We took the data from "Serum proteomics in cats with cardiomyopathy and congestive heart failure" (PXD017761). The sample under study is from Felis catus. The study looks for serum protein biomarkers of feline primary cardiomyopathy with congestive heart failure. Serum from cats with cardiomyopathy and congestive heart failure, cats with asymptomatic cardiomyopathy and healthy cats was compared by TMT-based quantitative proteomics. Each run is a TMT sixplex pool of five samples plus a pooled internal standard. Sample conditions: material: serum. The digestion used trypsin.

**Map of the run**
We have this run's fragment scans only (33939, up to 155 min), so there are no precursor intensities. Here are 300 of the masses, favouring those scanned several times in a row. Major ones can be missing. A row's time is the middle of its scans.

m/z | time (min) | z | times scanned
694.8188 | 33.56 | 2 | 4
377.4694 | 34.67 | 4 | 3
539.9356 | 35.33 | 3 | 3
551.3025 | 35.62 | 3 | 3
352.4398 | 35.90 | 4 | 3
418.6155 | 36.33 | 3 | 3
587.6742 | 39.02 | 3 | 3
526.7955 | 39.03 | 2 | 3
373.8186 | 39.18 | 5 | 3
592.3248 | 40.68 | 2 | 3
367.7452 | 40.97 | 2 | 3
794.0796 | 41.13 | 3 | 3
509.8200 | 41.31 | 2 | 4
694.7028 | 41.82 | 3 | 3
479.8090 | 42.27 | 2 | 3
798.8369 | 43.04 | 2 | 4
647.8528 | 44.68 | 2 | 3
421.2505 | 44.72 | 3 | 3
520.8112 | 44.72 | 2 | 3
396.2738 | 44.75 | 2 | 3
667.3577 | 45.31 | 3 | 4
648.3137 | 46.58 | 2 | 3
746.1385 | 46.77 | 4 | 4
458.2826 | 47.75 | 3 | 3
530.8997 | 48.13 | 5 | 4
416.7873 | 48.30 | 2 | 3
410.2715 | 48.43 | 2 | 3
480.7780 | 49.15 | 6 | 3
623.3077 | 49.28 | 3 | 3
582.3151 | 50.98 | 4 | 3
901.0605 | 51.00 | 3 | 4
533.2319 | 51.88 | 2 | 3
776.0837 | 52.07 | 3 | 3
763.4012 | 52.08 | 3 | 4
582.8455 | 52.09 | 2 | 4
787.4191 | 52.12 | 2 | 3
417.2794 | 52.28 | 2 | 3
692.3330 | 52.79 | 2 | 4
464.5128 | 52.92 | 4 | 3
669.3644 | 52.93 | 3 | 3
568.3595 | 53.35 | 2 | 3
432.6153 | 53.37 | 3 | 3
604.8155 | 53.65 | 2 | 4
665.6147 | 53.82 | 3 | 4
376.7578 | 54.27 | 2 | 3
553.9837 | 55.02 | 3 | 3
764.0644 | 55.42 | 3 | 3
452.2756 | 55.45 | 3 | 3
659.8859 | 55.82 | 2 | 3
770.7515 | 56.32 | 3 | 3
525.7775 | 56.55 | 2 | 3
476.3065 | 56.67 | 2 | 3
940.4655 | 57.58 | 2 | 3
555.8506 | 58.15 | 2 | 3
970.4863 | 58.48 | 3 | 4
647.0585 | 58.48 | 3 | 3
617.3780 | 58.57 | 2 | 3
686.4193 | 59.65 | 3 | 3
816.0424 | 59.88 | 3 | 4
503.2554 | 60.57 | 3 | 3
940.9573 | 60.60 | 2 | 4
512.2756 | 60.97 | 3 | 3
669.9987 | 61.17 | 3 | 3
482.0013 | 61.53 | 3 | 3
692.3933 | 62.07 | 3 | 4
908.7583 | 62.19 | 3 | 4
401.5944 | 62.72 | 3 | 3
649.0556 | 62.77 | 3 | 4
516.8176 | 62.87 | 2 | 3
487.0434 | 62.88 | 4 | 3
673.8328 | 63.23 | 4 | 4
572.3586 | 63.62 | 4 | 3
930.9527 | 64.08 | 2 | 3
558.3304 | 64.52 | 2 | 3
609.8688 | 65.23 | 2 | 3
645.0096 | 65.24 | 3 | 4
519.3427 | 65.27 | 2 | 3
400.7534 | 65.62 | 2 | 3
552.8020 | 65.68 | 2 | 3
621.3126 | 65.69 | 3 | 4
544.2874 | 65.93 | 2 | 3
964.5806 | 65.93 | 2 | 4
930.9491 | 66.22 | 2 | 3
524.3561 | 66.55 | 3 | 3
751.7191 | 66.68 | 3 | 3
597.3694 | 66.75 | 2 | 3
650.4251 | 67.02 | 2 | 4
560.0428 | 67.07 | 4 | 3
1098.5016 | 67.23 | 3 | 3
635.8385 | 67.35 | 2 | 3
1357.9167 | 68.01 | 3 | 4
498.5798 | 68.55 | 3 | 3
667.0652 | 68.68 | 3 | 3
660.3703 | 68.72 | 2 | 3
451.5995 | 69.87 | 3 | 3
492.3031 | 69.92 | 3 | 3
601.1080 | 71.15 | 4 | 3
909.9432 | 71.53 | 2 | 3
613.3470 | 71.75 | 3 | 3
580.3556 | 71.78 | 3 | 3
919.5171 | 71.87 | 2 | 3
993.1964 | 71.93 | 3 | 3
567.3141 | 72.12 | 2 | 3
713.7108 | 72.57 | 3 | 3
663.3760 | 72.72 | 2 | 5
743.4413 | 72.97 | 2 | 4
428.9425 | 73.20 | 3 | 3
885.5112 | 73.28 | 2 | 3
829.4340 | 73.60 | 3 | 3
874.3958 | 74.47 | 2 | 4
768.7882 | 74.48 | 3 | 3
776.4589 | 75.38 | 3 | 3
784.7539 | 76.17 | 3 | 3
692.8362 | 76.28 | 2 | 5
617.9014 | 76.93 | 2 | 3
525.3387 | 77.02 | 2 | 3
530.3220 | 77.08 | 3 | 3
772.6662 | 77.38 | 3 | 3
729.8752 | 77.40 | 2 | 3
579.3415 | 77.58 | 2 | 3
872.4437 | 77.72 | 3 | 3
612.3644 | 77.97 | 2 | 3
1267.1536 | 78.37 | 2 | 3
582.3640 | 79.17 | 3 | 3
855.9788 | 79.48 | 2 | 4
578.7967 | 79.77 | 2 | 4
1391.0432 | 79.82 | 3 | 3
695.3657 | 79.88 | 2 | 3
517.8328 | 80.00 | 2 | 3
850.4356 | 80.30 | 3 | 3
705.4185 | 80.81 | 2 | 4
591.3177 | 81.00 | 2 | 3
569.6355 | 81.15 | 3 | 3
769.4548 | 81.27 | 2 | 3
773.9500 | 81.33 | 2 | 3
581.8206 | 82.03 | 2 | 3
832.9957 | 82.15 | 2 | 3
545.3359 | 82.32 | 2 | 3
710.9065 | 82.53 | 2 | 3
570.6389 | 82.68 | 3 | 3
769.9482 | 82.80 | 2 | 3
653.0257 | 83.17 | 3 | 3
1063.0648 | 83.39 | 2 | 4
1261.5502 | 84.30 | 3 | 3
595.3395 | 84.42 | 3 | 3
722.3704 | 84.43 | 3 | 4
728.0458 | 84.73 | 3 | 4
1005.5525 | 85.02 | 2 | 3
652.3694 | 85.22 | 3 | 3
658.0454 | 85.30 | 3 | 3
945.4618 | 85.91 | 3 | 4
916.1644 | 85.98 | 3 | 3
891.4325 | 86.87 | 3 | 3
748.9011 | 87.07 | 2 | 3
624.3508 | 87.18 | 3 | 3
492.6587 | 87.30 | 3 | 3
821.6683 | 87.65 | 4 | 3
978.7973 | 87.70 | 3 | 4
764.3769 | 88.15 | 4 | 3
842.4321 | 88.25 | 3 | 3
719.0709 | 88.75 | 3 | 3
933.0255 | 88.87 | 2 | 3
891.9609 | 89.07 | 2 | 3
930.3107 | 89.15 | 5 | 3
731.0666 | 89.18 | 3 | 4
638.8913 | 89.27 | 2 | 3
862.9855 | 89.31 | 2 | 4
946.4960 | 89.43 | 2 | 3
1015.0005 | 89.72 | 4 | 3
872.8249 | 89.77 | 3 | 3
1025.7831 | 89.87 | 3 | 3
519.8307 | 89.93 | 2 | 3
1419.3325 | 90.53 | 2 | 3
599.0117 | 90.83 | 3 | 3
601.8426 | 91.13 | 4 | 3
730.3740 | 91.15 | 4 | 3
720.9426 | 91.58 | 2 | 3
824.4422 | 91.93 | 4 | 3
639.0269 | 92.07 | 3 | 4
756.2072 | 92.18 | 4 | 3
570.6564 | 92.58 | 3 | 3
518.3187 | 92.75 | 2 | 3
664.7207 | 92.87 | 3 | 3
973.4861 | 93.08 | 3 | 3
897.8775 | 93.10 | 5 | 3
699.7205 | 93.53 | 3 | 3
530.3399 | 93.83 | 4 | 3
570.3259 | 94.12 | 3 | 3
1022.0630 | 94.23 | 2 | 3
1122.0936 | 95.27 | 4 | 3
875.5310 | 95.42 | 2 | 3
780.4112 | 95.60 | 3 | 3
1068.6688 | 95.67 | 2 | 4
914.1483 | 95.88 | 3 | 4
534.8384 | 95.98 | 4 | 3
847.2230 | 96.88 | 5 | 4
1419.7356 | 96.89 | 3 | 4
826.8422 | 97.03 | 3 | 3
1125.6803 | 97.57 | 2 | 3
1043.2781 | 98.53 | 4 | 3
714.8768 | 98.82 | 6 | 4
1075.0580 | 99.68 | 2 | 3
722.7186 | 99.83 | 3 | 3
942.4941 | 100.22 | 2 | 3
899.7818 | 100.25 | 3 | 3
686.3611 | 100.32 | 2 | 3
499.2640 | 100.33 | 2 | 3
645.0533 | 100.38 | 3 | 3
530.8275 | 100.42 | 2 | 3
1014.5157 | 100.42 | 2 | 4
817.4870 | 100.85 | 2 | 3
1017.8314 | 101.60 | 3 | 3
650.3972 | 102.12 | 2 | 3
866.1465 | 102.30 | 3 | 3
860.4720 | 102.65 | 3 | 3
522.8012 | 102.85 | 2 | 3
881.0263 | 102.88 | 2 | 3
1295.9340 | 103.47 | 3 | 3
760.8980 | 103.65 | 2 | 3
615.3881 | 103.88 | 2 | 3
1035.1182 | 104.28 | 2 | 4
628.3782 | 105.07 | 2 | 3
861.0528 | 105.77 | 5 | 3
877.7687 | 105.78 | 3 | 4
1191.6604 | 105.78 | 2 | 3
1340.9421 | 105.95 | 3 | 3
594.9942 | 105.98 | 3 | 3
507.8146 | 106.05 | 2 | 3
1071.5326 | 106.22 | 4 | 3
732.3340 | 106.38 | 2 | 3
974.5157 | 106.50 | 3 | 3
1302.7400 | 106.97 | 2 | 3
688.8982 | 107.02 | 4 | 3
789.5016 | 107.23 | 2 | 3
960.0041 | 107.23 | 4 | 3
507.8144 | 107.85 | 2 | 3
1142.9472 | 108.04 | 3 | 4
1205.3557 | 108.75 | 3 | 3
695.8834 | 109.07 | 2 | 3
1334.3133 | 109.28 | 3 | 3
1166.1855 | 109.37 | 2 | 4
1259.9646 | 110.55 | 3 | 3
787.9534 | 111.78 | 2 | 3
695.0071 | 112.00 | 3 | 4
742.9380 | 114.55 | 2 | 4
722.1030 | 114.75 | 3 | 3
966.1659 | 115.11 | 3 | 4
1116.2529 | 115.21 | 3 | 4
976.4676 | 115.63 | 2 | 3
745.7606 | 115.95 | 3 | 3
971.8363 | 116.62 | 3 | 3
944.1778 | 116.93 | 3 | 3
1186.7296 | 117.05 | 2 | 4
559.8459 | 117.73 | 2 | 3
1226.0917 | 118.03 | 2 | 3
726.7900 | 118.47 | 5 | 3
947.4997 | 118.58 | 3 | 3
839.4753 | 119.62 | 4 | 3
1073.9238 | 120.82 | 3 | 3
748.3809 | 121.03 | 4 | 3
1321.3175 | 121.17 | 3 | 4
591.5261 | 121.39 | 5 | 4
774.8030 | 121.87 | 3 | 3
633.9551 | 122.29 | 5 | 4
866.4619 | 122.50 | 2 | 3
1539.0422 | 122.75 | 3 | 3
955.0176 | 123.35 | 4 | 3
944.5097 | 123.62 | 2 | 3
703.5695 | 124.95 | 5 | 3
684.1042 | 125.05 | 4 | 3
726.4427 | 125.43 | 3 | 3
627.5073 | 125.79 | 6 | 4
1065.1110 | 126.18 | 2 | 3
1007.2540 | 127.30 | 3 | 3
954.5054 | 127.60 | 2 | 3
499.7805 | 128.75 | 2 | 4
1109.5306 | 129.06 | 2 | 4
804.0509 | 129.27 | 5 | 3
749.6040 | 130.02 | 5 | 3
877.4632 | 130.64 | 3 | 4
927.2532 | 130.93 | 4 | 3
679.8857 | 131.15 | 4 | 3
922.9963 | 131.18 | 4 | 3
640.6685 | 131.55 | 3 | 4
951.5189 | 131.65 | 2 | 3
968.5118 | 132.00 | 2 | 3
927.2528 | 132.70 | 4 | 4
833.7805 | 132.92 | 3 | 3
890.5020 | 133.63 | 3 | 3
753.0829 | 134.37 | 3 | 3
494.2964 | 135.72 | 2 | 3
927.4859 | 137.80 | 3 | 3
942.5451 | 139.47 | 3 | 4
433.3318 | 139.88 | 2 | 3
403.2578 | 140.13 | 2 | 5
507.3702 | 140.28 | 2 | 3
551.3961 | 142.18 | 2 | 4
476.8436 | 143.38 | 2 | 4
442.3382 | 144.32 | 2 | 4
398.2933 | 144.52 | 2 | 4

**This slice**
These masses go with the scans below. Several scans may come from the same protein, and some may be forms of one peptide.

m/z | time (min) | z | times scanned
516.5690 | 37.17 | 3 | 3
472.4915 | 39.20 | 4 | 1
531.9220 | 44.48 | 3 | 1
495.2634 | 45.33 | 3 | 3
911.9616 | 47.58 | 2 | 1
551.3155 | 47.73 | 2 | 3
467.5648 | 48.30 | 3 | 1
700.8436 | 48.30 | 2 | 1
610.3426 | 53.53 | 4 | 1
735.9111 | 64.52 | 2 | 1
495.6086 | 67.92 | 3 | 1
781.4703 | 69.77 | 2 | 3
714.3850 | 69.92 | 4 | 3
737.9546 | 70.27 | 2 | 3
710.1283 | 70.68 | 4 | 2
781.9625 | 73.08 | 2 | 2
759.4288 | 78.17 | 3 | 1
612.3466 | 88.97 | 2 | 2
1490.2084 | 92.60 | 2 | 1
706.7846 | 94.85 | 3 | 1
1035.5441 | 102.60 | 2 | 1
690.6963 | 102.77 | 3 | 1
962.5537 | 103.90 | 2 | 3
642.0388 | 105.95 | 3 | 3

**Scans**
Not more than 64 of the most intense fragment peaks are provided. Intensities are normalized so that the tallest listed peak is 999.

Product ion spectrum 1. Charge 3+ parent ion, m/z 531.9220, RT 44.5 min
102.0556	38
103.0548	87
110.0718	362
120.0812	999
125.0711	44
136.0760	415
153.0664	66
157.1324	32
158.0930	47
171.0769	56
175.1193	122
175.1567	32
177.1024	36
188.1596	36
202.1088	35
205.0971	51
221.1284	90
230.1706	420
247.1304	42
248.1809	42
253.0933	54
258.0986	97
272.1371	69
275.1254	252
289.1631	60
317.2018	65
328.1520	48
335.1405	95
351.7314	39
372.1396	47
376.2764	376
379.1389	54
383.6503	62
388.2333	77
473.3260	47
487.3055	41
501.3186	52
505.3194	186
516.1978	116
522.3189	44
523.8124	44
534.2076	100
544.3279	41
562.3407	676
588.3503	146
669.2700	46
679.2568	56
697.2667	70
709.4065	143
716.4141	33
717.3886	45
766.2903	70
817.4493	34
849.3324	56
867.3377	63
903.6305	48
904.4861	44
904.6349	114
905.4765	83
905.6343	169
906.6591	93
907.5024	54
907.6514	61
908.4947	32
Fragment ions:
mz,ion
376.28,y1
505.32,y2
562.34,y3
709.41,y4
275.13,b2
534.21,b5
697.27,b6
487.31,y2-18
544.33,y3-18
372.14,b3-18
516.20,b5-18
679.26,b6-18
766.29,b7-18
383.65,b7-18^2+
867.34,b8-18
247.13,a2
669.27,a6
177.10,int. FG-28
205.10,int. FG
253.09,int. HD
102.06,imm E
110.07,imm H
120.08,imm F
136.08,imm Y
230.17,intact tag
Ranked matches: {"HHDGSYSTFGEK(+229.16)": 0.99}
Source protein: Alpha-2-macroglobulin (A2M, A0ABI7YCN6)

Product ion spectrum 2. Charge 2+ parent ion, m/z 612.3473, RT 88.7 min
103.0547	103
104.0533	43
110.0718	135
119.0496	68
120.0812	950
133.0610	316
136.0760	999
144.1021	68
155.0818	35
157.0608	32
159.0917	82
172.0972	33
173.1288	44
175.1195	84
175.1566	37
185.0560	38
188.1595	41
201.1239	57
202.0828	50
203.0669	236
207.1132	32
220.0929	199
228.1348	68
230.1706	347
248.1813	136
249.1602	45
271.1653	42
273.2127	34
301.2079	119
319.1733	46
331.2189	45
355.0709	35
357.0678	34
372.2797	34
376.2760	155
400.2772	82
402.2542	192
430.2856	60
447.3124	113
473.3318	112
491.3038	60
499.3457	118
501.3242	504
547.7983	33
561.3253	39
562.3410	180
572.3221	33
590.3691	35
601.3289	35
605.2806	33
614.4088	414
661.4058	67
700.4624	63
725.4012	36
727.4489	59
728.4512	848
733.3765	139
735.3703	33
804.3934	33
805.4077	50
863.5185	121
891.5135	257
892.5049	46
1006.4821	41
Fragment ions:
mz,ion
133.06,y1
220.09,y2
301.21,b1
402.25,b2
501.32,b3
614.41,b4
728.45,b5
891.51,b6
202.08,y2-18
203.07,y2-17
805.41,y7-17
273.21,a1
473.33,a3
863.52,a6
173.13,int. TV-28
201.12,int. TV
228.13,int. LN
136.08,imm Y
230.17,intact tag
Ranked matches: {"(+229.16)-ATVLNYLSN": 0.99}
Source protein: Alpha-2-macroglobulin (A2M, A0ABI7YCN6)

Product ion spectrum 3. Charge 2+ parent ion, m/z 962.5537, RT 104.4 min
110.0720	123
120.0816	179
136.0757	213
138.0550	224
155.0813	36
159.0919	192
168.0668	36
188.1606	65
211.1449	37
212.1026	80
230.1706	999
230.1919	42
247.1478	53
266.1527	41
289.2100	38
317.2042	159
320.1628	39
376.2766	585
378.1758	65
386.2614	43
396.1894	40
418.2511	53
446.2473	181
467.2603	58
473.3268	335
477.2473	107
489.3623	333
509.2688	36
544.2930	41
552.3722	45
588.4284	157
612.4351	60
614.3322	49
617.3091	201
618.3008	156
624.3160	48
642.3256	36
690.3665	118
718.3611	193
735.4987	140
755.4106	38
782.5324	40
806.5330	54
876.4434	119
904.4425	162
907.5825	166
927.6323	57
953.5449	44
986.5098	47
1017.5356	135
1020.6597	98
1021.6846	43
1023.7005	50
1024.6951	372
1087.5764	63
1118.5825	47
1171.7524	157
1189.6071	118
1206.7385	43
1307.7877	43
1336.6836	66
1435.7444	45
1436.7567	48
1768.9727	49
Fragment ions:
mz,ion
376.28,y1
489.36,y2
588.43,y3
735.50,y4
806.53,y5
907.58,y6
1020.66,y7
1206.74,y8
1307.79,y9
317.20,b1
446.25,b2
617.31,b4
718.36,b5
904.44,b6
1017.54,b7
1118.58,b8
1189.61,b9
1336.68,b10
1435.74,b11
289.21,a1
418.25,a2
690.37,a5
876.44,a6
953.54,prec-18^2+
320.16,int. TAF
120.08,imm F
159.09,imm W
230.17,intact tag
1436.76,b11 13C
Ranked matches: {"(+229.16)-SEGNTWLTAFVLK(+229.16)": 0.99}
Source protein: Alpha-2-macroglobulin (A2M, A0ABI7YCN6)

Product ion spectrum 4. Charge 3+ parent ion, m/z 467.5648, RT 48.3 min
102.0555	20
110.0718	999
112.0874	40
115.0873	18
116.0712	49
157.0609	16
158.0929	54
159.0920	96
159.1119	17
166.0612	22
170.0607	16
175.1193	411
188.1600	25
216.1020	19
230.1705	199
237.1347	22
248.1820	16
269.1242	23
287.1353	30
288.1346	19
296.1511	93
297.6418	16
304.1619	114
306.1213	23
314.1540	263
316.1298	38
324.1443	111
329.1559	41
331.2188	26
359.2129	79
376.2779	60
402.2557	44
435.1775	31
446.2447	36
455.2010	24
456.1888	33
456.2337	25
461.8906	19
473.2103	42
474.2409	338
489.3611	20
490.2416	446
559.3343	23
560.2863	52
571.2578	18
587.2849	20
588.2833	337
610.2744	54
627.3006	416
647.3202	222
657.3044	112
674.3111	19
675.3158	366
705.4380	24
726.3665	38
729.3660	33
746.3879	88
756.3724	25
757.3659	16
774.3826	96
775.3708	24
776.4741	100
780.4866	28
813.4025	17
Fragment ions:
mz,ion
175.12,y1
304.16,y2
490.24,y3
627.30,y4
314.15,y4^2+
726.37,y5
813.40,y6
359.21,b1
474.24,b2
588.28,b3
675.32,b4
774.38,b5
158.09,y1-17
287.14,y2-17
473.21,y3-17
610.27,y4-17
571.26,b3-17
657.30,b4-18
756.37,b5-18
331.22,a1
446.24,a2
560.29,a3
647.32,a4
746.39,a5
461.89,prec-17^3+
237.13,int. VH
288.13,int. WE-28
296.15,int. HW-28
316.13,int. WE
324.14,int. HW
102.06,imm E
110.07,imm H
112.09,imm R-17
159.09,imm W
230.17,intact tag
Ranked matches: {"(+229.16)-EDNSVHWER": 0.99}
Source protein: Alpha-2-macroglobulin (A2M, A0ABI7YCN6)

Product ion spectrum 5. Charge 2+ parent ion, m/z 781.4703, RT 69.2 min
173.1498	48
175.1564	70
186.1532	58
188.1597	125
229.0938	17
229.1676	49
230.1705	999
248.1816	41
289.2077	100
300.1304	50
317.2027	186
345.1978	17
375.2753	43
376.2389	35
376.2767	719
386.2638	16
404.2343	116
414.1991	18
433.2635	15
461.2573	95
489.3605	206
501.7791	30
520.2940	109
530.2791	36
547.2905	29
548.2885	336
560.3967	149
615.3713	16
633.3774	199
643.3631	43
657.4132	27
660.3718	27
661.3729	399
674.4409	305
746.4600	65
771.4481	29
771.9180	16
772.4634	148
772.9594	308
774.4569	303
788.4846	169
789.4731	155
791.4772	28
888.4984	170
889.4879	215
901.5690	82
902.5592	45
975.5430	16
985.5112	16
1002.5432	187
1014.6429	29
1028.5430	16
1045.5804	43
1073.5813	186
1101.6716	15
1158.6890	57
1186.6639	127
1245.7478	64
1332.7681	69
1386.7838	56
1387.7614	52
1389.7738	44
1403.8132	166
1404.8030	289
Fragment ions:
mz,ion
376.28,y1
489.36,y2
560.40,y3
674.44,y4
788.48,y5
901.57,y6
1014.64,y7
1245.75,y10
317.20,b1
404.23,b2
461.26,b3
548.29,b4
661.37,b5
774.46,b6
888.50,b7
1002.54,b8
1073.58,b9
1186.66,b10
657.41,y4-17
530.28,b4-18
643.36,b5-18
985.51,b8-17
289.21,a1
376.24,a2
433.26,a3
520.29,a4
633.38,a5
746.46,a6
1045.58,a9
772.46,prec-18^2+
772.96,prec-17^2+
229.09,int. NN
300.13,int. NNA
230.17,intact tag
Ranked matches: {"(+229.16)-SSGSLLNNAIK(+229.16)": 0.99}
Source protein: Alpha-2-macroglobulin (A2M, A0ABI7YCN6)

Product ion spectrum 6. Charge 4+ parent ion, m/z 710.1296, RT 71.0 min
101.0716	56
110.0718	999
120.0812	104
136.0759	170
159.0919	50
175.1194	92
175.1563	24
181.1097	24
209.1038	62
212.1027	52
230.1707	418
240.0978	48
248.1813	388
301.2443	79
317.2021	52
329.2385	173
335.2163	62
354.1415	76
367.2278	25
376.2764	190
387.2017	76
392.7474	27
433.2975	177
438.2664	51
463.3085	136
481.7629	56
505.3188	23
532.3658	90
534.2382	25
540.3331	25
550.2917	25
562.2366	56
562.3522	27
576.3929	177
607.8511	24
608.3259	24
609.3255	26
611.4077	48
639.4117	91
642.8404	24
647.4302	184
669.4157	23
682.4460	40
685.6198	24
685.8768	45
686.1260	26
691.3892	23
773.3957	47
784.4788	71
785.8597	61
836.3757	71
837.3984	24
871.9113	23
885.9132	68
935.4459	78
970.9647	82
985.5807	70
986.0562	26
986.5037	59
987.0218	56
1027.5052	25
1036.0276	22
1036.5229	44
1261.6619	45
Fragment ions:
mz,ion
376.28,y1
463.31,y2
576.39,y3
647.43,y4
784.48,y5
392.75,y5^2+
785.86,b13^2+
836.38,b14^2+
885.91,b15^2+
935.45,b16^2+
970.96,b17^2+
1027.51,b18^2+
987.02,y17-17^2+
773.40,b5-18
387.20,b5-18^2+
181.11,int. AH-28
209.10,int. AH
101.07,imm Q
110.07,imm H
120.08,imm F
230.17,intact tag
Ranked matches: {"(+229.16)-QQN(-17.03)AHGGFSSTQDTVVALHALSK(+229.16)": 0.30, "(+229.16)-Q(-17.03)QNAHGGFSSTQDTVVALHALSK(+229.16)": 0.15, "(+229.16)-QQ(-17.03)NAHGGFSSTQDTVVALHALSK(+229.16)": 0.15, "(+229.16)-QQNAHGGFSSTQ(-17.03)DTVVALHALSK(+229.16)": 0.10, "other": 0.30}
Source protein: Alpha-2-macroglobulin (A2M, A0ABI7YCN6), if the peptide is right

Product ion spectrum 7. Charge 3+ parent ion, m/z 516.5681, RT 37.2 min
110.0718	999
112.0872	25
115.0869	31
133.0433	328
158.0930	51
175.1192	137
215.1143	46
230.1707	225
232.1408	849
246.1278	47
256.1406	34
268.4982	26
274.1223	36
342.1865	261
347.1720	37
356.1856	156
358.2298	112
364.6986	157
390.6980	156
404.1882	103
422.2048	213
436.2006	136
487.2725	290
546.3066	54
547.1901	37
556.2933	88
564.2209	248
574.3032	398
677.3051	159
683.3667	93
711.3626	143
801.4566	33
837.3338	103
Fragment ions:
mz,ion
175.12,y1
232.14,y2
347.17,y3
404.19,y4
564.22,y5
677.31,y6
837.33,y7
358.23,b1
487.27,b2
574.30,b3
711.36,b4
356.19,b4^2+
436.20,b5^2+
158.09,y1-17
215.11,y2-17
547.19,y5-17
556.29,b3-18
546.31,a3
683.37,a4
246.13,int. C(+57.02)I-28
274.12,int. C(+57.02)I
110.07,imm H
112.09,imm R-17
133.04,imm C(cam)
230.17,intact tag
Ranked matches: {"(+229.16)-QESHC(+57.02)IC(+57.02)GN(+0.98)GR": 0.99}
Source protein: Alpha-2-macroglobulin (A2M, A0ABI7YCN6)

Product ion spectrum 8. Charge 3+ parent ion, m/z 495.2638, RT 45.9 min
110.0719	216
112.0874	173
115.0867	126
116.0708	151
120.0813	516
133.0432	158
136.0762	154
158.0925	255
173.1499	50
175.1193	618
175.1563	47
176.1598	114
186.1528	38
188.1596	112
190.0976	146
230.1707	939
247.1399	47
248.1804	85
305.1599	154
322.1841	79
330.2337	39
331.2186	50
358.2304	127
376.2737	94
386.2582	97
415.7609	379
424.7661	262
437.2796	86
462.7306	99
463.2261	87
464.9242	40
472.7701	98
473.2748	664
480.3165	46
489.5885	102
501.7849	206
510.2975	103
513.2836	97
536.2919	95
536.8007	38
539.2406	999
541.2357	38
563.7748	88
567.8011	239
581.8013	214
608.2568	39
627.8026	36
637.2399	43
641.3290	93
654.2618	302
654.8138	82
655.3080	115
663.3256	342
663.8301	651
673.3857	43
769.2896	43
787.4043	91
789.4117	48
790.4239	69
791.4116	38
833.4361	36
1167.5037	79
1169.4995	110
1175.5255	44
Fragment ions:
mz,ion
175.12,y1
322.18,y2
539.24,y4
654.26,y5
769.29,y6
563.77,y7^2+
358.23,b1
415.76,b3^2+
473.27,b4^2+
501.78,b5^2+
581.80,b6^2+
158.09,y1-17
305.16,y2-17
637.24,y5-17
330.23,a1
489.59,prec-17^3+
112.09,imm R-17
120.08,imm F
133.04,imm C(cam)
230.17,intact tag
Ranked matches: {"(+229.16)-QK(+229.16)DN(+0.98)GC(+57.02)FR": 0.99}
Source protein: Alpha-2-macroglobulin (A2M, A0ABI7YCN6)

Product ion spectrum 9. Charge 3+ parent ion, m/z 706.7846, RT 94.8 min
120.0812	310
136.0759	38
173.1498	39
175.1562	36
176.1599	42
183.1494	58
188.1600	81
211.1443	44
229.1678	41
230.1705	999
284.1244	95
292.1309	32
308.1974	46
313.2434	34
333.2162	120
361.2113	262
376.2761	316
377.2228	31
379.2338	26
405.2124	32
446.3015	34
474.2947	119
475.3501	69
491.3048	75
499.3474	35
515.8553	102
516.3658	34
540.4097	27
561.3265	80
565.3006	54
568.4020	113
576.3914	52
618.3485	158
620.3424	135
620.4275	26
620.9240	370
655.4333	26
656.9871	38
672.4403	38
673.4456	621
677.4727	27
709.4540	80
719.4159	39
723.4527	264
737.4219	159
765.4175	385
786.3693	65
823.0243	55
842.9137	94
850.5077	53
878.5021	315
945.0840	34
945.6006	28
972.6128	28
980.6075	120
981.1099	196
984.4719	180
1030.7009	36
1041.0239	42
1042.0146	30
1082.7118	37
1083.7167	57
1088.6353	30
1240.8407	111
Fragment ions:
mz,ion
376.28,y1
576.39,y3
673.45,y4
1030.70,y5
515.86,y5^2+
1240.84,y7
620.92,y7^2+
677.47,y8^2+
823.02,y11^2+
361.21,b1
474.29,b2
561.33,b3
618.35,b4
765.42,b5
878.50,b6
1088.64,b8
723.45,b9^2+
655.43,y4-18
333.22,a1
446.30,a2
737.42,a5
850.51,a6
183.15,int. IP-28
211.14,int. IP
292.13,int. SGF
405.21,int. LSGF
568.40,int. PLK(+229.16)
120.08,imm F
230.17,intact tag
Ranked matches: {"(+229.16)-MLSGFIPLK(+229.16)PTVK(+229.16)": 0.99}
Source protein: Alpha-2-macroglobulin (A2M, A0ABI7YCN6)

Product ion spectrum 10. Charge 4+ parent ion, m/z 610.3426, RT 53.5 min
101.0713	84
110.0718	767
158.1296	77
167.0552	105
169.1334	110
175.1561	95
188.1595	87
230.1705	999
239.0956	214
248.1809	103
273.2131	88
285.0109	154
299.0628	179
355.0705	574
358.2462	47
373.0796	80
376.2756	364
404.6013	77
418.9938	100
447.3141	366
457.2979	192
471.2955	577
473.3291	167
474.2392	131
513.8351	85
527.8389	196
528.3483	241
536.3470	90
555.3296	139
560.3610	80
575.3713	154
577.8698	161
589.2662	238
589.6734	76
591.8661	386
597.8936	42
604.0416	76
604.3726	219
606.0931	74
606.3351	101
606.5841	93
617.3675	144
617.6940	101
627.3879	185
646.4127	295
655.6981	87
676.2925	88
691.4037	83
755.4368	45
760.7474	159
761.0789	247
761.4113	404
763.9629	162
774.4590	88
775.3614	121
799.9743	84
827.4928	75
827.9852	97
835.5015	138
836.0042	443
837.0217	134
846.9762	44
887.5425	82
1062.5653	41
Fragment ions:
mz,ion
376.28,y1
473.33,y2
528.35,y5^2+
404.60,y6^3+
763.96,y8^2+
555.33,y9^3+
617.37,y11^3+
655.70,y12^3+
474.24,b2
589.27,b3
676.29,b4
775.36,b5
597.89,y6-17^2+
755.44,y8-17^2+
606.09,prec-17^4+
101.07,imm Q
110.07,imm H
230.17,intact tag
Ranked matches: {"(+229.16)-EDN(+0.98)SVHWERPQK(+229.16)PK(+229.16)": 0.99}
Source protein: Alpha-2-macroglobulin (A2M, A0ABI7YCN6)

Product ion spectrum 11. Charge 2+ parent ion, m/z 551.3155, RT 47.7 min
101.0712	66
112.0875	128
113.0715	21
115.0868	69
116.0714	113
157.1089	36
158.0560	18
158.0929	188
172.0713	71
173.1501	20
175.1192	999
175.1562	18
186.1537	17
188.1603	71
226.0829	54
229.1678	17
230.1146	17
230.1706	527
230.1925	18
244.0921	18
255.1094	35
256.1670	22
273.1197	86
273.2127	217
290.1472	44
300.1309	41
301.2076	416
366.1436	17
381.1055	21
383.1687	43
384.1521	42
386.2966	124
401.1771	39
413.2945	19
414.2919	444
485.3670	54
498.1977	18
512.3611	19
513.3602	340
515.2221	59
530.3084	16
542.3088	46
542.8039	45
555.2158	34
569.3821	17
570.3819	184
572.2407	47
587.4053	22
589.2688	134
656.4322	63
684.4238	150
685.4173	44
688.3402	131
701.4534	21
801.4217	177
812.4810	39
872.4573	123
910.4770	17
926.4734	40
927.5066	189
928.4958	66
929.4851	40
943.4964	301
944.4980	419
Fragment ions:
mz,ion
175.12,y1
290.15,y2
589.27,y5
688.34,y6
801.42,y7
301.21,b1
414.29,b2
513.36,b3
570.38,b4
684.42,b5
812.48,b6
927.51,b7
157.11,y1-18
158.09,y1-17
273.12,y2-17
401.18,y3-17
515.22,y4-17
572.24,y5-17
910.48,b7-17
273.21,a1
386.30,a2
485.37,a3
656.43,a5
542.31,prec-18^2+
542.80,prec-17^2+
172.07,int. GN
244.09,int. QD
300.13,int. GNQ
101.07,imm Q
112.09,imm R-17
230.17,intact tag
Ranked matches: {"(+229.16)-ALVGNQDR": 0.99}
Source protein: Alpha-2-macroglobulin (A2M, A0ABI7YCN6)

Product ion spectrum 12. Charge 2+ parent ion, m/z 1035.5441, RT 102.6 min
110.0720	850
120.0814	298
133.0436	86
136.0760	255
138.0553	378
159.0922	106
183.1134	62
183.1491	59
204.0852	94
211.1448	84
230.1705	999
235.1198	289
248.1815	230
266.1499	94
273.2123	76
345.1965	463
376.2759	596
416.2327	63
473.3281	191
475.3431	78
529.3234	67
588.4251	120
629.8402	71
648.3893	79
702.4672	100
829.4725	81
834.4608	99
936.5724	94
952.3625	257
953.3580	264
Fragment ions:
mz,ion
376.28,y1
648.39,y4
834.46,y5
345.20,b1
416.23,b2
529.32,b3
120.08,imm F
133.04,imm C(cam)
159.09,imm W
230.17,intact tag
Ranked matches: {"(+229.16)-N(+0.98)ALFC(+57.02)LESAWNSAK(+229.16)": 0.80, "other": 0.20}
Source protein: Alpha-2-macroglobulin (A2M, A0ABI7YCN6), if the peptide is right

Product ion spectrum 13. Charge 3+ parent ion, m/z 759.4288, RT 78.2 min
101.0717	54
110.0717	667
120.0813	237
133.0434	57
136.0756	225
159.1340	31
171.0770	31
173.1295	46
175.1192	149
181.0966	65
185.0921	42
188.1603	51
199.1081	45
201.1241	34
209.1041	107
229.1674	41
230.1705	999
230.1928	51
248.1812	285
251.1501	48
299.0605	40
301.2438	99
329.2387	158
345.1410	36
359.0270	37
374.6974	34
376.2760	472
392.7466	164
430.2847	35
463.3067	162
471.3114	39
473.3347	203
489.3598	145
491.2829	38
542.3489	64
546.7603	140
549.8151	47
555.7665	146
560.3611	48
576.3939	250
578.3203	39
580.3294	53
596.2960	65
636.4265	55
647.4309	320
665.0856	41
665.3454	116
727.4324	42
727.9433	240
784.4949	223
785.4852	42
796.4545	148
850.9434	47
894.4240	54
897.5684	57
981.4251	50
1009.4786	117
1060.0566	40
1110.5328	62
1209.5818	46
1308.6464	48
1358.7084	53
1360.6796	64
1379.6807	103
Fragment ions:
mz,ion
376.28,y1
463.31,y2
576.39,y3
647.43,y4
784.49,y5
392.75,y5^2+
897.57,y6
491.28,b3
578.32,b4
665.35,b5
1009.48,b8
1110.53,b9
1209.58,b10
1308.65,b11
1379.68,b12
850.94,b15^2+
173.13,int. TV-28
201.12,int. TV
209.10,int. HA
251.15,int. LH
345.14,int. TQD
101.07,imm Q
110.07,imm H
120.08,imm F
230.17,intact tag
Ranked matches: {"(+229.16)-GGFSSTQDTVVALHALSK(+229.16)": 0.99}
Source protein: Alpha-2-macroglobulin (A2M, A0ABI7YCN6)

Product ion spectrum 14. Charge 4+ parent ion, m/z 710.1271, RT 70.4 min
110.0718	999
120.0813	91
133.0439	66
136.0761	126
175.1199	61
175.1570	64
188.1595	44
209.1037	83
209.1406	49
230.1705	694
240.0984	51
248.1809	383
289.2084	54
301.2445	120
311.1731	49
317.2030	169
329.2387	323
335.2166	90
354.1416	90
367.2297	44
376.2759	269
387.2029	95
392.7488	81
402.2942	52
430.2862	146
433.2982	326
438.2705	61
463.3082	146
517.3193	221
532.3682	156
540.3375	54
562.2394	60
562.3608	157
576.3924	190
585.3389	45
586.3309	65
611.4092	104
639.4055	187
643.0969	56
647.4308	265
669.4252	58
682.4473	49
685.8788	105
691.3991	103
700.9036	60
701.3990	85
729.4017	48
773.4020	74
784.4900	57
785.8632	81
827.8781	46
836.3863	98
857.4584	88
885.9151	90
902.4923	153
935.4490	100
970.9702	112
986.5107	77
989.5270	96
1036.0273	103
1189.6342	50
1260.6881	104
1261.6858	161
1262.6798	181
Fragment ions:
mz,ion
376.28,y1
463.31,y2
576.39,y3
647.43,y4
784.49,y5
392.75,y5^2+
785.86,b13^2+
836.39,b14^2+
885.92,b15^2+
935.45,b16^2+
970.97,b17^2+
387.20,b5-18^2+
110.07,imm H
120.08,imm F
230.17,intact tag
Ranked matches: {"(+229.16)-QQN(-17.03)AHGGFSSTQDTVVALHALSK(+229.16)": 0.15, "(+229.16)-Q(-17.03)QNAHGGFSSTQDTVVALHALSK(+229.16)": 0.10, "(+229.16)-QQ(-17.03)NAHGGFSSTQDTVVALHALSK(+229.16)": 0.10, "(+229.16)-QQNAHGGFSSTQ(-17.03)DTVVALHALSK(+229.16)": 0.05, "other": 0.60}
Source protein: Alpha-2-macroglobulin (A2M, A0ABI7YCN6), if the peptide is right

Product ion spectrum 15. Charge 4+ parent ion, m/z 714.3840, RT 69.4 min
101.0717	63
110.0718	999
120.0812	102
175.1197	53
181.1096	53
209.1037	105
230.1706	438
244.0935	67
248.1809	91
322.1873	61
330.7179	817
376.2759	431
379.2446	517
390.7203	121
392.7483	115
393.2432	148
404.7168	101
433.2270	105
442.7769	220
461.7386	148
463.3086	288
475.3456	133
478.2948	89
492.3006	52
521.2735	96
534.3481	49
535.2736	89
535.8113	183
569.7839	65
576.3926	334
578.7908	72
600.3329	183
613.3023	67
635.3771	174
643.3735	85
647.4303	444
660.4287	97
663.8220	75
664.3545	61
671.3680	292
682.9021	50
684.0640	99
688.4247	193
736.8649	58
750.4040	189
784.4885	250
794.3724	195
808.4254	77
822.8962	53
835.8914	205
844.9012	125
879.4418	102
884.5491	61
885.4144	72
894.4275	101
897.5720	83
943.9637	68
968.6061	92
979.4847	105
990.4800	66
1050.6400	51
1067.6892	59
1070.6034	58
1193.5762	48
Against scan 13, the neutral mass is about 578.24 Da heavier. Recurring here: scan 13's y1, y2, y3, y4, y5, y5^2+ and y6.
Fragment ions:
mz,ion
376.28,y1
463.31,y2
576.39,y3
647.43,y4
784.49,y5
392.75,y5^2+
897.57,y6
968.61,y7
1067.69,y8
534.35,y8^2+
600.33,b3
671.37,b4
808.43,b5
404.72,b5^2+
433.23,b6^2+
461.74,b7^2+
535.27,b8^2+
578.79,b9^2+
736.86,b12^2+
794.37,b13^2+
844.90,b14^2+
894.43,b15^2+
943.96,b16^2+
979.48,b17^2+
569.78,b9-18^2+
613.30,b10-18^2+
663.82,b11-18^2+
835.89,b14-18^2+
643.37,a4
181.11,int. AH-28
209.10,int. AH
244.09,int. QD
322.19,int. ALH
101.07,imm Q
110.07,imm H
120.08,imm F
230.17,intact tag
Ranked matches: {"(+229.16)-QQNAHGGFSSTQDTVVALHALSK(+229.16)": 0.99}
Source protein: Alpha-2-macroglobulin (A2M, A0ABI7YCN6)

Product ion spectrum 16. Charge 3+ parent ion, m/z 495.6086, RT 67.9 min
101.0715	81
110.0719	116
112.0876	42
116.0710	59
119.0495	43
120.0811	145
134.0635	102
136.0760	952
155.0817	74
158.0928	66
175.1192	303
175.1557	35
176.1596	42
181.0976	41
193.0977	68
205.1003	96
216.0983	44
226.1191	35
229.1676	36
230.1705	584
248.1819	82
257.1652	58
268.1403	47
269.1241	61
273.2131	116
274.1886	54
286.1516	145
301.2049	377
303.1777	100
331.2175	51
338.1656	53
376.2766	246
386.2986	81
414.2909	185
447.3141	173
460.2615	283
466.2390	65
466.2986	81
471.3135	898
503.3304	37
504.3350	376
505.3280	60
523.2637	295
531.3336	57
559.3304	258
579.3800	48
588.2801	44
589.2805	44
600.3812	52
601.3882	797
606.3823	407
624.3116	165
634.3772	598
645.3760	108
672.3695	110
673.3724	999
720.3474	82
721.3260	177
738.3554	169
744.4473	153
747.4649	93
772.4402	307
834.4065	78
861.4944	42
Fragment ions:
mz,ion
175.12,y1
303.18,y2
466.24,y3
523.26,y4
624.31,y5
738.36,y6
301.20,b1
414.29,b2
471.31,b3
634.38,b4
747.46,b5
861.49,b6
158.09,y1-17
286.15,y2-17
720.35,y6-18
721.33,y6-17
834.41,y7-17
273.21,a1
386.30,a2
606.38,a4
216.10,int. NT
101.07,imm Q
112.09,imm R-17
136.08,imm Y
230.17,intact tag
Ranked matches: {"(+229.16)-AIGYLNTGYQR": 0.99}
Source protein: Alpha-2-macroglobulin (A2M, A0ABI7YCN6)

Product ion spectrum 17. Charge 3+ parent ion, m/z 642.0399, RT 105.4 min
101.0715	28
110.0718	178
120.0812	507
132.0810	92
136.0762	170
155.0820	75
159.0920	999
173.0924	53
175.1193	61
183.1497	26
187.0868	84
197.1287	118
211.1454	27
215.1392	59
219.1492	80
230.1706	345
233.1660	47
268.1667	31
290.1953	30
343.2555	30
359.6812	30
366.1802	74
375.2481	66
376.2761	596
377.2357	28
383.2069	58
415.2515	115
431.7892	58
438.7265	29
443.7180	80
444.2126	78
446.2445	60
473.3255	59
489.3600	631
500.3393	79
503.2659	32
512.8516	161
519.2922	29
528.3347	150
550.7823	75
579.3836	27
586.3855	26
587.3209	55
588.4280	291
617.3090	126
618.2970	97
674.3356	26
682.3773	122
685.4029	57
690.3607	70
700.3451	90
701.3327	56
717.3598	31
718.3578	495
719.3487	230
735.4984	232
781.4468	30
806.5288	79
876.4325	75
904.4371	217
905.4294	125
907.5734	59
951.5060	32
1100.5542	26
The same neutral mass as scan 3, at another charge. Shared peaks include that scan's b5, b6, y1, y2, y3, y4, y5 and y6.
Fragment ions:
mz,ion
376.28,y1
489.36,y2
588.43,y3
735.50,y4
806.53,y5
907.57,y6
446.24,b2
503.27,b3
617.31,b4
718.36,b5
904.44,b6
700.35,b5-18
701.33,b5-17
1100.55,b8-18
690.36,a5
155.08,int. TA-18
173.09,int. TA
197.13,int. LT-18
215.14,int. LT
120.08,imm F
159.09,imm W
230.17,intact tag
Ranked matches: {"(+229.16)-SEGNTWLTAFVLK(+229.16)": 0.99}
Source protein: Alpha-2-macroglobulin (A2M, A0ABI7YCN6)

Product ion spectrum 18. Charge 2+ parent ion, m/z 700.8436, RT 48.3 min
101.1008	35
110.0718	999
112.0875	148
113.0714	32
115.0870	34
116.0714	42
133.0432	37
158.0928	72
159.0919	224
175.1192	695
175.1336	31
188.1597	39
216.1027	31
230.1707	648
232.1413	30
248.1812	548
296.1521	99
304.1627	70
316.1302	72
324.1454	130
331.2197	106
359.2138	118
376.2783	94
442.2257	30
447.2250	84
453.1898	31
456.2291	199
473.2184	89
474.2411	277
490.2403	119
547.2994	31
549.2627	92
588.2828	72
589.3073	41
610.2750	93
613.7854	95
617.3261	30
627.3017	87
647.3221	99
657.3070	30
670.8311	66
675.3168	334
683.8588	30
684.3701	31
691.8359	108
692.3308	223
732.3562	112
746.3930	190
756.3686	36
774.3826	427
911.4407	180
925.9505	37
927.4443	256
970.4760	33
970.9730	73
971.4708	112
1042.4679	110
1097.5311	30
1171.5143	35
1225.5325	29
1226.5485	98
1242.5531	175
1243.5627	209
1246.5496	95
The same neutral mass as scan 4, at another charge and at about the same time. The peaks in common include that scan's b2, b3, b4, b5, y1, y2, y3 and y4.
Fragment ions:
mz,ion
175.12,y1
304.16,y2
490.24,y3
627.30,y4
927.44,y7
1042.47,y8
359.21,b1
474.24,b2
588.28,b3
675.32,b4
774.38,b5
911.44,b6
456.23,b6^2+
1097.53,b7
549.26,b7^2+
613.79,b8^2+
158.09,y1-17
473.22,y3-17
610.28,y4-17
657.31,b4-18
756.37,b5-18
447.23,b6-18^2+
331.22,a1
647.32,a4
746.39,a5
691.84,prec-18^2+
692.33,prec-17^2+
296.15,int. HW-28
316.13,int. WE
324.15,int. HW
453.19,int. HWE
110.07,imm H
112.09,imm R-17
159.09,imm W
230.17,intact tag
Ranked matches: {"(+229.16)-EDNSVHWER": 0.99}
Source protein: Alpha-2-macroglobulin (A2M, A0ABI7YCN6)

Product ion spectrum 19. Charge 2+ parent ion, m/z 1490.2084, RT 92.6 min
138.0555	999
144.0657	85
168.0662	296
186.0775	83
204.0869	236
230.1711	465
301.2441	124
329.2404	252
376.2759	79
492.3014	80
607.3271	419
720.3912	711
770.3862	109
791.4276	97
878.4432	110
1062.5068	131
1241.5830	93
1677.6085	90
Fragment ions:
mz,ion
376.28,y1
720.39,y4
791.43,y5
878.44,y6
1241.58,y9
329.24,b1
492.30,b2
607.33,b3
770.39,b4
1062.51,b6
301.24,a1
230.17,intact tag
Ranked matches: {"(+229.16)-VYDYYETDEFAIAEYSAPC(+57.02)SK(+229.16)": 0.99}
Source protein: Alpha-2-macroglobulin (A2M, A0ABI7YCN6)

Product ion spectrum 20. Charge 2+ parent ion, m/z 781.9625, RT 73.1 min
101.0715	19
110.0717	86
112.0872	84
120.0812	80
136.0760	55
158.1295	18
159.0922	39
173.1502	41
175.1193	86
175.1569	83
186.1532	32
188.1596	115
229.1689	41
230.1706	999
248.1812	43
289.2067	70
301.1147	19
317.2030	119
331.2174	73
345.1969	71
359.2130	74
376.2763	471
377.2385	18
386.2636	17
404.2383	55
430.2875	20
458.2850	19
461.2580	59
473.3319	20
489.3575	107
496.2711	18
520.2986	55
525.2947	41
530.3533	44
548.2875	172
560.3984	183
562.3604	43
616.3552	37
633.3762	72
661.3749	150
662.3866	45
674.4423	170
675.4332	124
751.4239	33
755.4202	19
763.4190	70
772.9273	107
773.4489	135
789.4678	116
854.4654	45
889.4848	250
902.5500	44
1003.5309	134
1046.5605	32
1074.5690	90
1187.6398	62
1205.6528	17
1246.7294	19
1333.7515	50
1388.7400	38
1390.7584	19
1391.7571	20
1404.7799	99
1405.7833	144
Relative to scan 5, the neutral mass is about 0.98 Da heavier. Recurring here: scan 5's b2, b3, b4, b5, y1, y2, y3 and y4. Moved by the same mass: that scan's b7 to 889.48, b8 to 1003.53, b9 to 1074.57, b10 to 1187.64, y5 to 789.47.
Fragment ions:
mz,ion
376.28,y1
489.36,y2
560.40,y3
674.44,y4
789.47,y5
902.55,y6
1246.73,y10
317.20,b1
404.24,b2
461.26,b3
548.29,b4
661.37,b5
889.48,b7
1003.53,b8
1074.57,b9
1187.64,b10
289.21,a1
633.38,a5
773.45,prec-17^2+
301.11,int. N(+0.98)NA
230.17,intact tag
Ranked matches: {"(+229.16)-SSGSLLN(+0.98)NAIK(+229.16)": 0.98}
Source protein: Alpha-2-macroglobulin (A2M, A0ABI7YCN6)

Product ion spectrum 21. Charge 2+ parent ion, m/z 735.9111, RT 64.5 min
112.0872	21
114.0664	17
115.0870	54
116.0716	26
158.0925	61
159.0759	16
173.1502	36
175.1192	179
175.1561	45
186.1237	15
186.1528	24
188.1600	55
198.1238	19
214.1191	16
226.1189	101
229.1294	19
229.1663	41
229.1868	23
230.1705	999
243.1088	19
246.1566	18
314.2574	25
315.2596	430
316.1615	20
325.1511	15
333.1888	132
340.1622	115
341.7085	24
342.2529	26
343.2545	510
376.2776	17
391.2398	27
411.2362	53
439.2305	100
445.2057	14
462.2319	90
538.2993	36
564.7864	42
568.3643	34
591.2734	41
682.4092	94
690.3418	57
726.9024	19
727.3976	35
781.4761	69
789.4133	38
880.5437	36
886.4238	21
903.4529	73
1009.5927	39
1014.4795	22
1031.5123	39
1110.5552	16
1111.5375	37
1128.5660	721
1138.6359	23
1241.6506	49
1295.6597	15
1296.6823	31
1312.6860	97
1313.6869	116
Fragment ions:
mz,ion
175.12,y1
246.16,y2
333.19,y3
462.23,y4
591.27,y5
690.34,y6
789.41,y7
903.45,y8
1031.51,y9
1128.57,y10
564.79,y10^2+
343.25,b1
568.36,b3
682.41,b4
781.48,b5
880.54,b6
1009.59,b7
1138.64,b8
158.09,y1-17
229.13,y2-17
316.16,y3-17
445.21,y4-17
886.42,y8-17
1014.48,y9-17
1110.56,y10-18
1111.54,y10-17
315.26,a1
726.90,prec-18^2+
727.40,prec-17^2+
159.08,int. SA
186.12,int. NV-28
198.12,int. PQ-28
214.12,int. NV
226.12,int. PQ
243.11,int. QN
340.16,int. PQN
439.23,int. PQNV
538.30,int. PQNVV
112.09,imm R-17
230.17,intact tag
Ranked matches: {"(+229.16)-LPQNVVEESAR": 0.99}
Source protein: Alpha-2-macroglobulin (A2M, A0ABI7YCN6)

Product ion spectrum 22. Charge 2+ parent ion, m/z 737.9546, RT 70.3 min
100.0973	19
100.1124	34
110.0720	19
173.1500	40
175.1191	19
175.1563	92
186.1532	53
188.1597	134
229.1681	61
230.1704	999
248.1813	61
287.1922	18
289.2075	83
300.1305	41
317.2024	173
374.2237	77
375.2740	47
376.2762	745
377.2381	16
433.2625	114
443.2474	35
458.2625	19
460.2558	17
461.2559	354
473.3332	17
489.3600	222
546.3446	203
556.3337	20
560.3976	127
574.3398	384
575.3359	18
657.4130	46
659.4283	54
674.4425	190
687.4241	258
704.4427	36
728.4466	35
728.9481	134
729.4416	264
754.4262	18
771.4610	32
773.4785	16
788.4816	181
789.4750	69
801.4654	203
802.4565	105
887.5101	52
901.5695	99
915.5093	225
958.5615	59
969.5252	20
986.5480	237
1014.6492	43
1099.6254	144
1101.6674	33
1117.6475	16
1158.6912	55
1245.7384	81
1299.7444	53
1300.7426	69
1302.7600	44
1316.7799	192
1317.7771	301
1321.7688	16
Against scan 5, this peptide measures about 87.03 Da lighter. Recurring here: that scan's b1, y1, y2, y3, y4, y5, y6 and y7. Moved by the same mass: that scan's b3 to 374.22 (b2 here), b4 to 461.26 (b3 here), b5 to 574.34 (b4 here), b6 to 687.42 (b5 here), b7 to 801.47 (b6 here).
Fragment ions:
mz,ion
376.28,y1
489.36,y2
560.40,y3
674.44,y4
788.48,y5
901.57,y6
1014.65,y7
317.20,b1
374.22,b2
461.26,b3
574.34,b4
687.42,b5
801.47,b6
915.51,b7
986.55,b8
1099.63,b9
657.41,y4-17
771.46,y5-17
443.25,b3-18
556.33,b4-18
969.53,b8-17
289.21,a1
433.26,a3
546.34,a4
659.43,a5
887.51,a7
728.95,prec-18^2+
729.44,prec-17^2+
300.13,int. NNA
230.17,intact tag
Ranked matches: {"(+229.16)-SGSLLNNAIK(+229.16)": 0.99}
Source protein: Alpha-2-macroglobulin (A2M, A0ABI7YCN6)

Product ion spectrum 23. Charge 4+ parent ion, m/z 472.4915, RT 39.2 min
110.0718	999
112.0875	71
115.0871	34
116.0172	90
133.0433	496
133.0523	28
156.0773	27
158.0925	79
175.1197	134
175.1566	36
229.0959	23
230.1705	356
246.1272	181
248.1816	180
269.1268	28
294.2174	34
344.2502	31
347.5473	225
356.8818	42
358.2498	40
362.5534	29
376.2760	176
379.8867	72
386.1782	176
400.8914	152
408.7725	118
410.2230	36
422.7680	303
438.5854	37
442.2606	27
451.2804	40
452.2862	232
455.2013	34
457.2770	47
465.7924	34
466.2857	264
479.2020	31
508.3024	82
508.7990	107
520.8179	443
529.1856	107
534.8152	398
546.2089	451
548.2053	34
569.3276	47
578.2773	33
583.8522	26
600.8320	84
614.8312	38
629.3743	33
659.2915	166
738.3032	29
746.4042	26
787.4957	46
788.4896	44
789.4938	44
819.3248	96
Fragment ions:
mz,ion
175.12,y1
386.18,y4
546.21,y5
659.29,y6
819.32,y7
294.22,b1^2+
358.25,b2^2+
422.77,b3^2+
466.29,b4^2+
534.82,b5^2+
356.88,b5^3+
614.83,b6^2+
410.22,b6^3+
158.09,y1-17
529.19,y5-17
457.28,b4-18^2+
110.07,imm H
112.09,imm R-17
133.04,imm C(cam)
230.17,intact tag
Ranked matches: {"(+229.16)-K(+229.16)QESHC(+57.02)IC(+57.02)GN(-17.03)GR": 0.70, "other": 0.30}
Source protein: Alpha-2-macroglobulin (A2M, A0ABI7YCN6), if the peptide is right

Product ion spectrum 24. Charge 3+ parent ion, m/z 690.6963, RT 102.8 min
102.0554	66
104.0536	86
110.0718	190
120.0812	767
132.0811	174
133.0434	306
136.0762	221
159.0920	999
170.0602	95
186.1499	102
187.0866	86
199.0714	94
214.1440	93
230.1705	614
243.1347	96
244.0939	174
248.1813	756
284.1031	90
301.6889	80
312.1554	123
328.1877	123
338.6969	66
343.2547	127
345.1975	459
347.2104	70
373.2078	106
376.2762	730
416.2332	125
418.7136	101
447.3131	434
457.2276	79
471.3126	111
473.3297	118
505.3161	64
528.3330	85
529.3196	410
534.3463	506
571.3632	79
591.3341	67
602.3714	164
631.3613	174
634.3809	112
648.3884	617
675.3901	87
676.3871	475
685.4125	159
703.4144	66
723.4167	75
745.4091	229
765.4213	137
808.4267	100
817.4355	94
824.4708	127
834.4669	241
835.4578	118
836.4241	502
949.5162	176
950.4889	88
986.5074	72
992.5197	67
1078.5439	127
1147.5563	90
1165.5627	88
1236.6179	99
Fragment ions:
mz,ion
376.28,y1
447.31,y2
534.35,y3
648.39,y4
834.47,y5
345.20,b1
416.23,b2
529.32,b3
676.39,b4
836.42,b5
1078.54,b7
1236.62,b9
631.36,y4-17
817.44,y5-17
1147.56,b8-18
808.43,a5
243.13,int. LE
102.06,imm E
120.08,imm F
133.04,imm C(cam)
159.09,imm W
230.17,intact tag
Ranked matches: {"(+229.16)-N(+0.98)ALFC(+57.02)LESAWNSAK(+229.16)": 0.99}
Source protein: Alpha-2-macroglobulin (A2M, A0ABI7YCN6)

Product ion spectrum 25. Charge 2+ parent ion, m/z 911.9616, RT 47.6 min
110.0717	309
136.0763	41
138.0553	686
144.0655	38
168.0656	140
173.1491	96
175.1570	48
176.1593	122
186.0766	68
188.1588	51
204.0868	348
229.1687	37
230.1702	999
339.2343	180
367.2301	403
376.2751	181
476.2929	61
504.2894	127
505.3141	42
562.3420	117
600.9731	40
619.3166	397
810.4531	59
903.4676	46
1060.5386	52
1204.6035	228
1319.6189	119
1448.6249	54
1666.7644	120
Compared with scan 1, the neutral mass is about 229.16 Da heavier. Shared peaks include that scan's y1, y2 and y3. Shifted by that mass: scan 1's b2 to 504.29.
Fragment ions:
mz,ion
376.28,y1
505.31,y2
562.34,y3
810.45,y5
1060.54,y7
1204.60,y9
1319.62,y10
367.23,b1
504.29,b2
619.32,b3
339.23,a1
476.29,a2
110.07,imm H
136.08,imm Y
230.17,intact tag
Ranked matches: {"(+229.16)-HHDGSYSTFGEK(+229.16)": 0.99}
Source protein: Alpha-2-macroglobulin (A2M, A0ABI7YCN6)

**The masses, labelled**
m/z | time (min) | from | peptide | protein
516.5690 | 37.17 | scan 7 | (+229.16)-QESHC(+57.02)IC(+57.02)GN(+0.98)GR | A2M
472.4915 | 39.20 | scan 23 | (+229.16)-K(+229.16)QESHC(+57.02)IC(+57.02)GN(-17.03)GR (uncertain) | A2M, if the peptide is right
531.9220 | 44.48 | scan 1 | HHDGSYSTFGEK(+229.16) | A2M
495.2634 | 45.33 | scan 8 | (+229.16)-QK(+229.16)DN(+0.98)GC(+57.02)FR | A2M
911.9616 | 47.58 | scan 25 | (+229.16)-HHDGSYSTFGEK(+229.16) | A2M
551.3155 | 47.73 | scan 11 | (+229.16)-ALVGNQDR | A2M
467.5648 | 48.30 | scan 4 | (+229.16)-EDNSVHWER | A2M
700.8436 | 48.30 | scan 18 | (+229.16)-EDNSVHWER | A2M
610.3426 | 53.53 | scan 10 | (+229.16)-EDN(+0.98)SVHWERPQK(+229.16)PK(+229.16) | A2M
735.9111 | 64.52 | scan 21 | (+229.16)-LPQNVVEESAR | A2M
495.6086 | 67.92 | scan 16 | (+229.16)-AIGYLNTGYQR | A2M
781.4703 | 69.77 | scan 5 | (+229.16)-SSGSLLNNAIK(+229.16) | A2M
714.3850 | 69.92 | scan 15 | (+229.16)-QQNAHGGFSSTQDTVVALHALSK(+229.16) | A2M
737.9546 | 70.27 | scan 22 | (+229.16)-SGSLLNNAIK(+229.16) | A2M
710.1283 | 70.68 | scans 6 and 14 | (+229.16)-QQN(-17.03)AHGGFSSTQDTVVALHALSK(+229.16) (only a guess) | A2M, if the peptide is right
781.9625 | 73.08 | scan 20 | (+229.16)-SSGSLLN(+0.98)NAIK(+229.16) | A2M
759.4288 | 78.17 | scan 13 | (+229.16)-GGFSSTQDTVVALHALSK(+229.16) | A2M
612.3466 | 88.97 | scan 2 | (+229.16)-ATVLNYLSN | A2M
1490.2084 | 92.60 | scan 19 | (+229.16)-VYDYYETDEFAIAEYSAPC(+57.02)SK(+229.16) | A2M
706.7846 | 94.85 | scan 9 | (+229.16)-MLSGFIPLK(+229.16)PTVK(+229.16) | A2M
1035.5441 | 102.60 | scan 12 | (+229.16)-N(+0.98)ALFC(+57.02)LESAWNSAK(+229.16) (uncertain) | A2M, if the peptide is right
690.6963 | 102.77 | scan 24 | (+229.16)-N(+0.98)ALFC(+57.02)LESAWNSAK(+229.16) | A2M
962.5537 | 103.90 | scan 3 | (+229.16)-SEGNTWLTAFVLK(+229.16) | A2M
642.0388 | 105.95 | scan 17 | (+229.16)-SEGNTWLTAFVLK(+229.16) | A2M

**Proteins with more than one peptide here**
- Scans 1, 2, 3, 4, 5, 7, 8, 9, 10, 11, 13, 15, 16, 17, 18, 19, 20, 21, 22, 24 and 25: 17 peptides of Alpha-2-macroglobulin (A2M, A0ABI7YCN6). These scans cover residues 804-812, 833-843, 925-935, 994-1004, 1010-1021, 1025-1037, 1064-1082, 1113-1126, 1145-1152, 1167-1180, 1231-1253, 1375-1387 and 1439-1459 of its 1464 residues. Scans 6, 12, 14 and 23 may belong here too.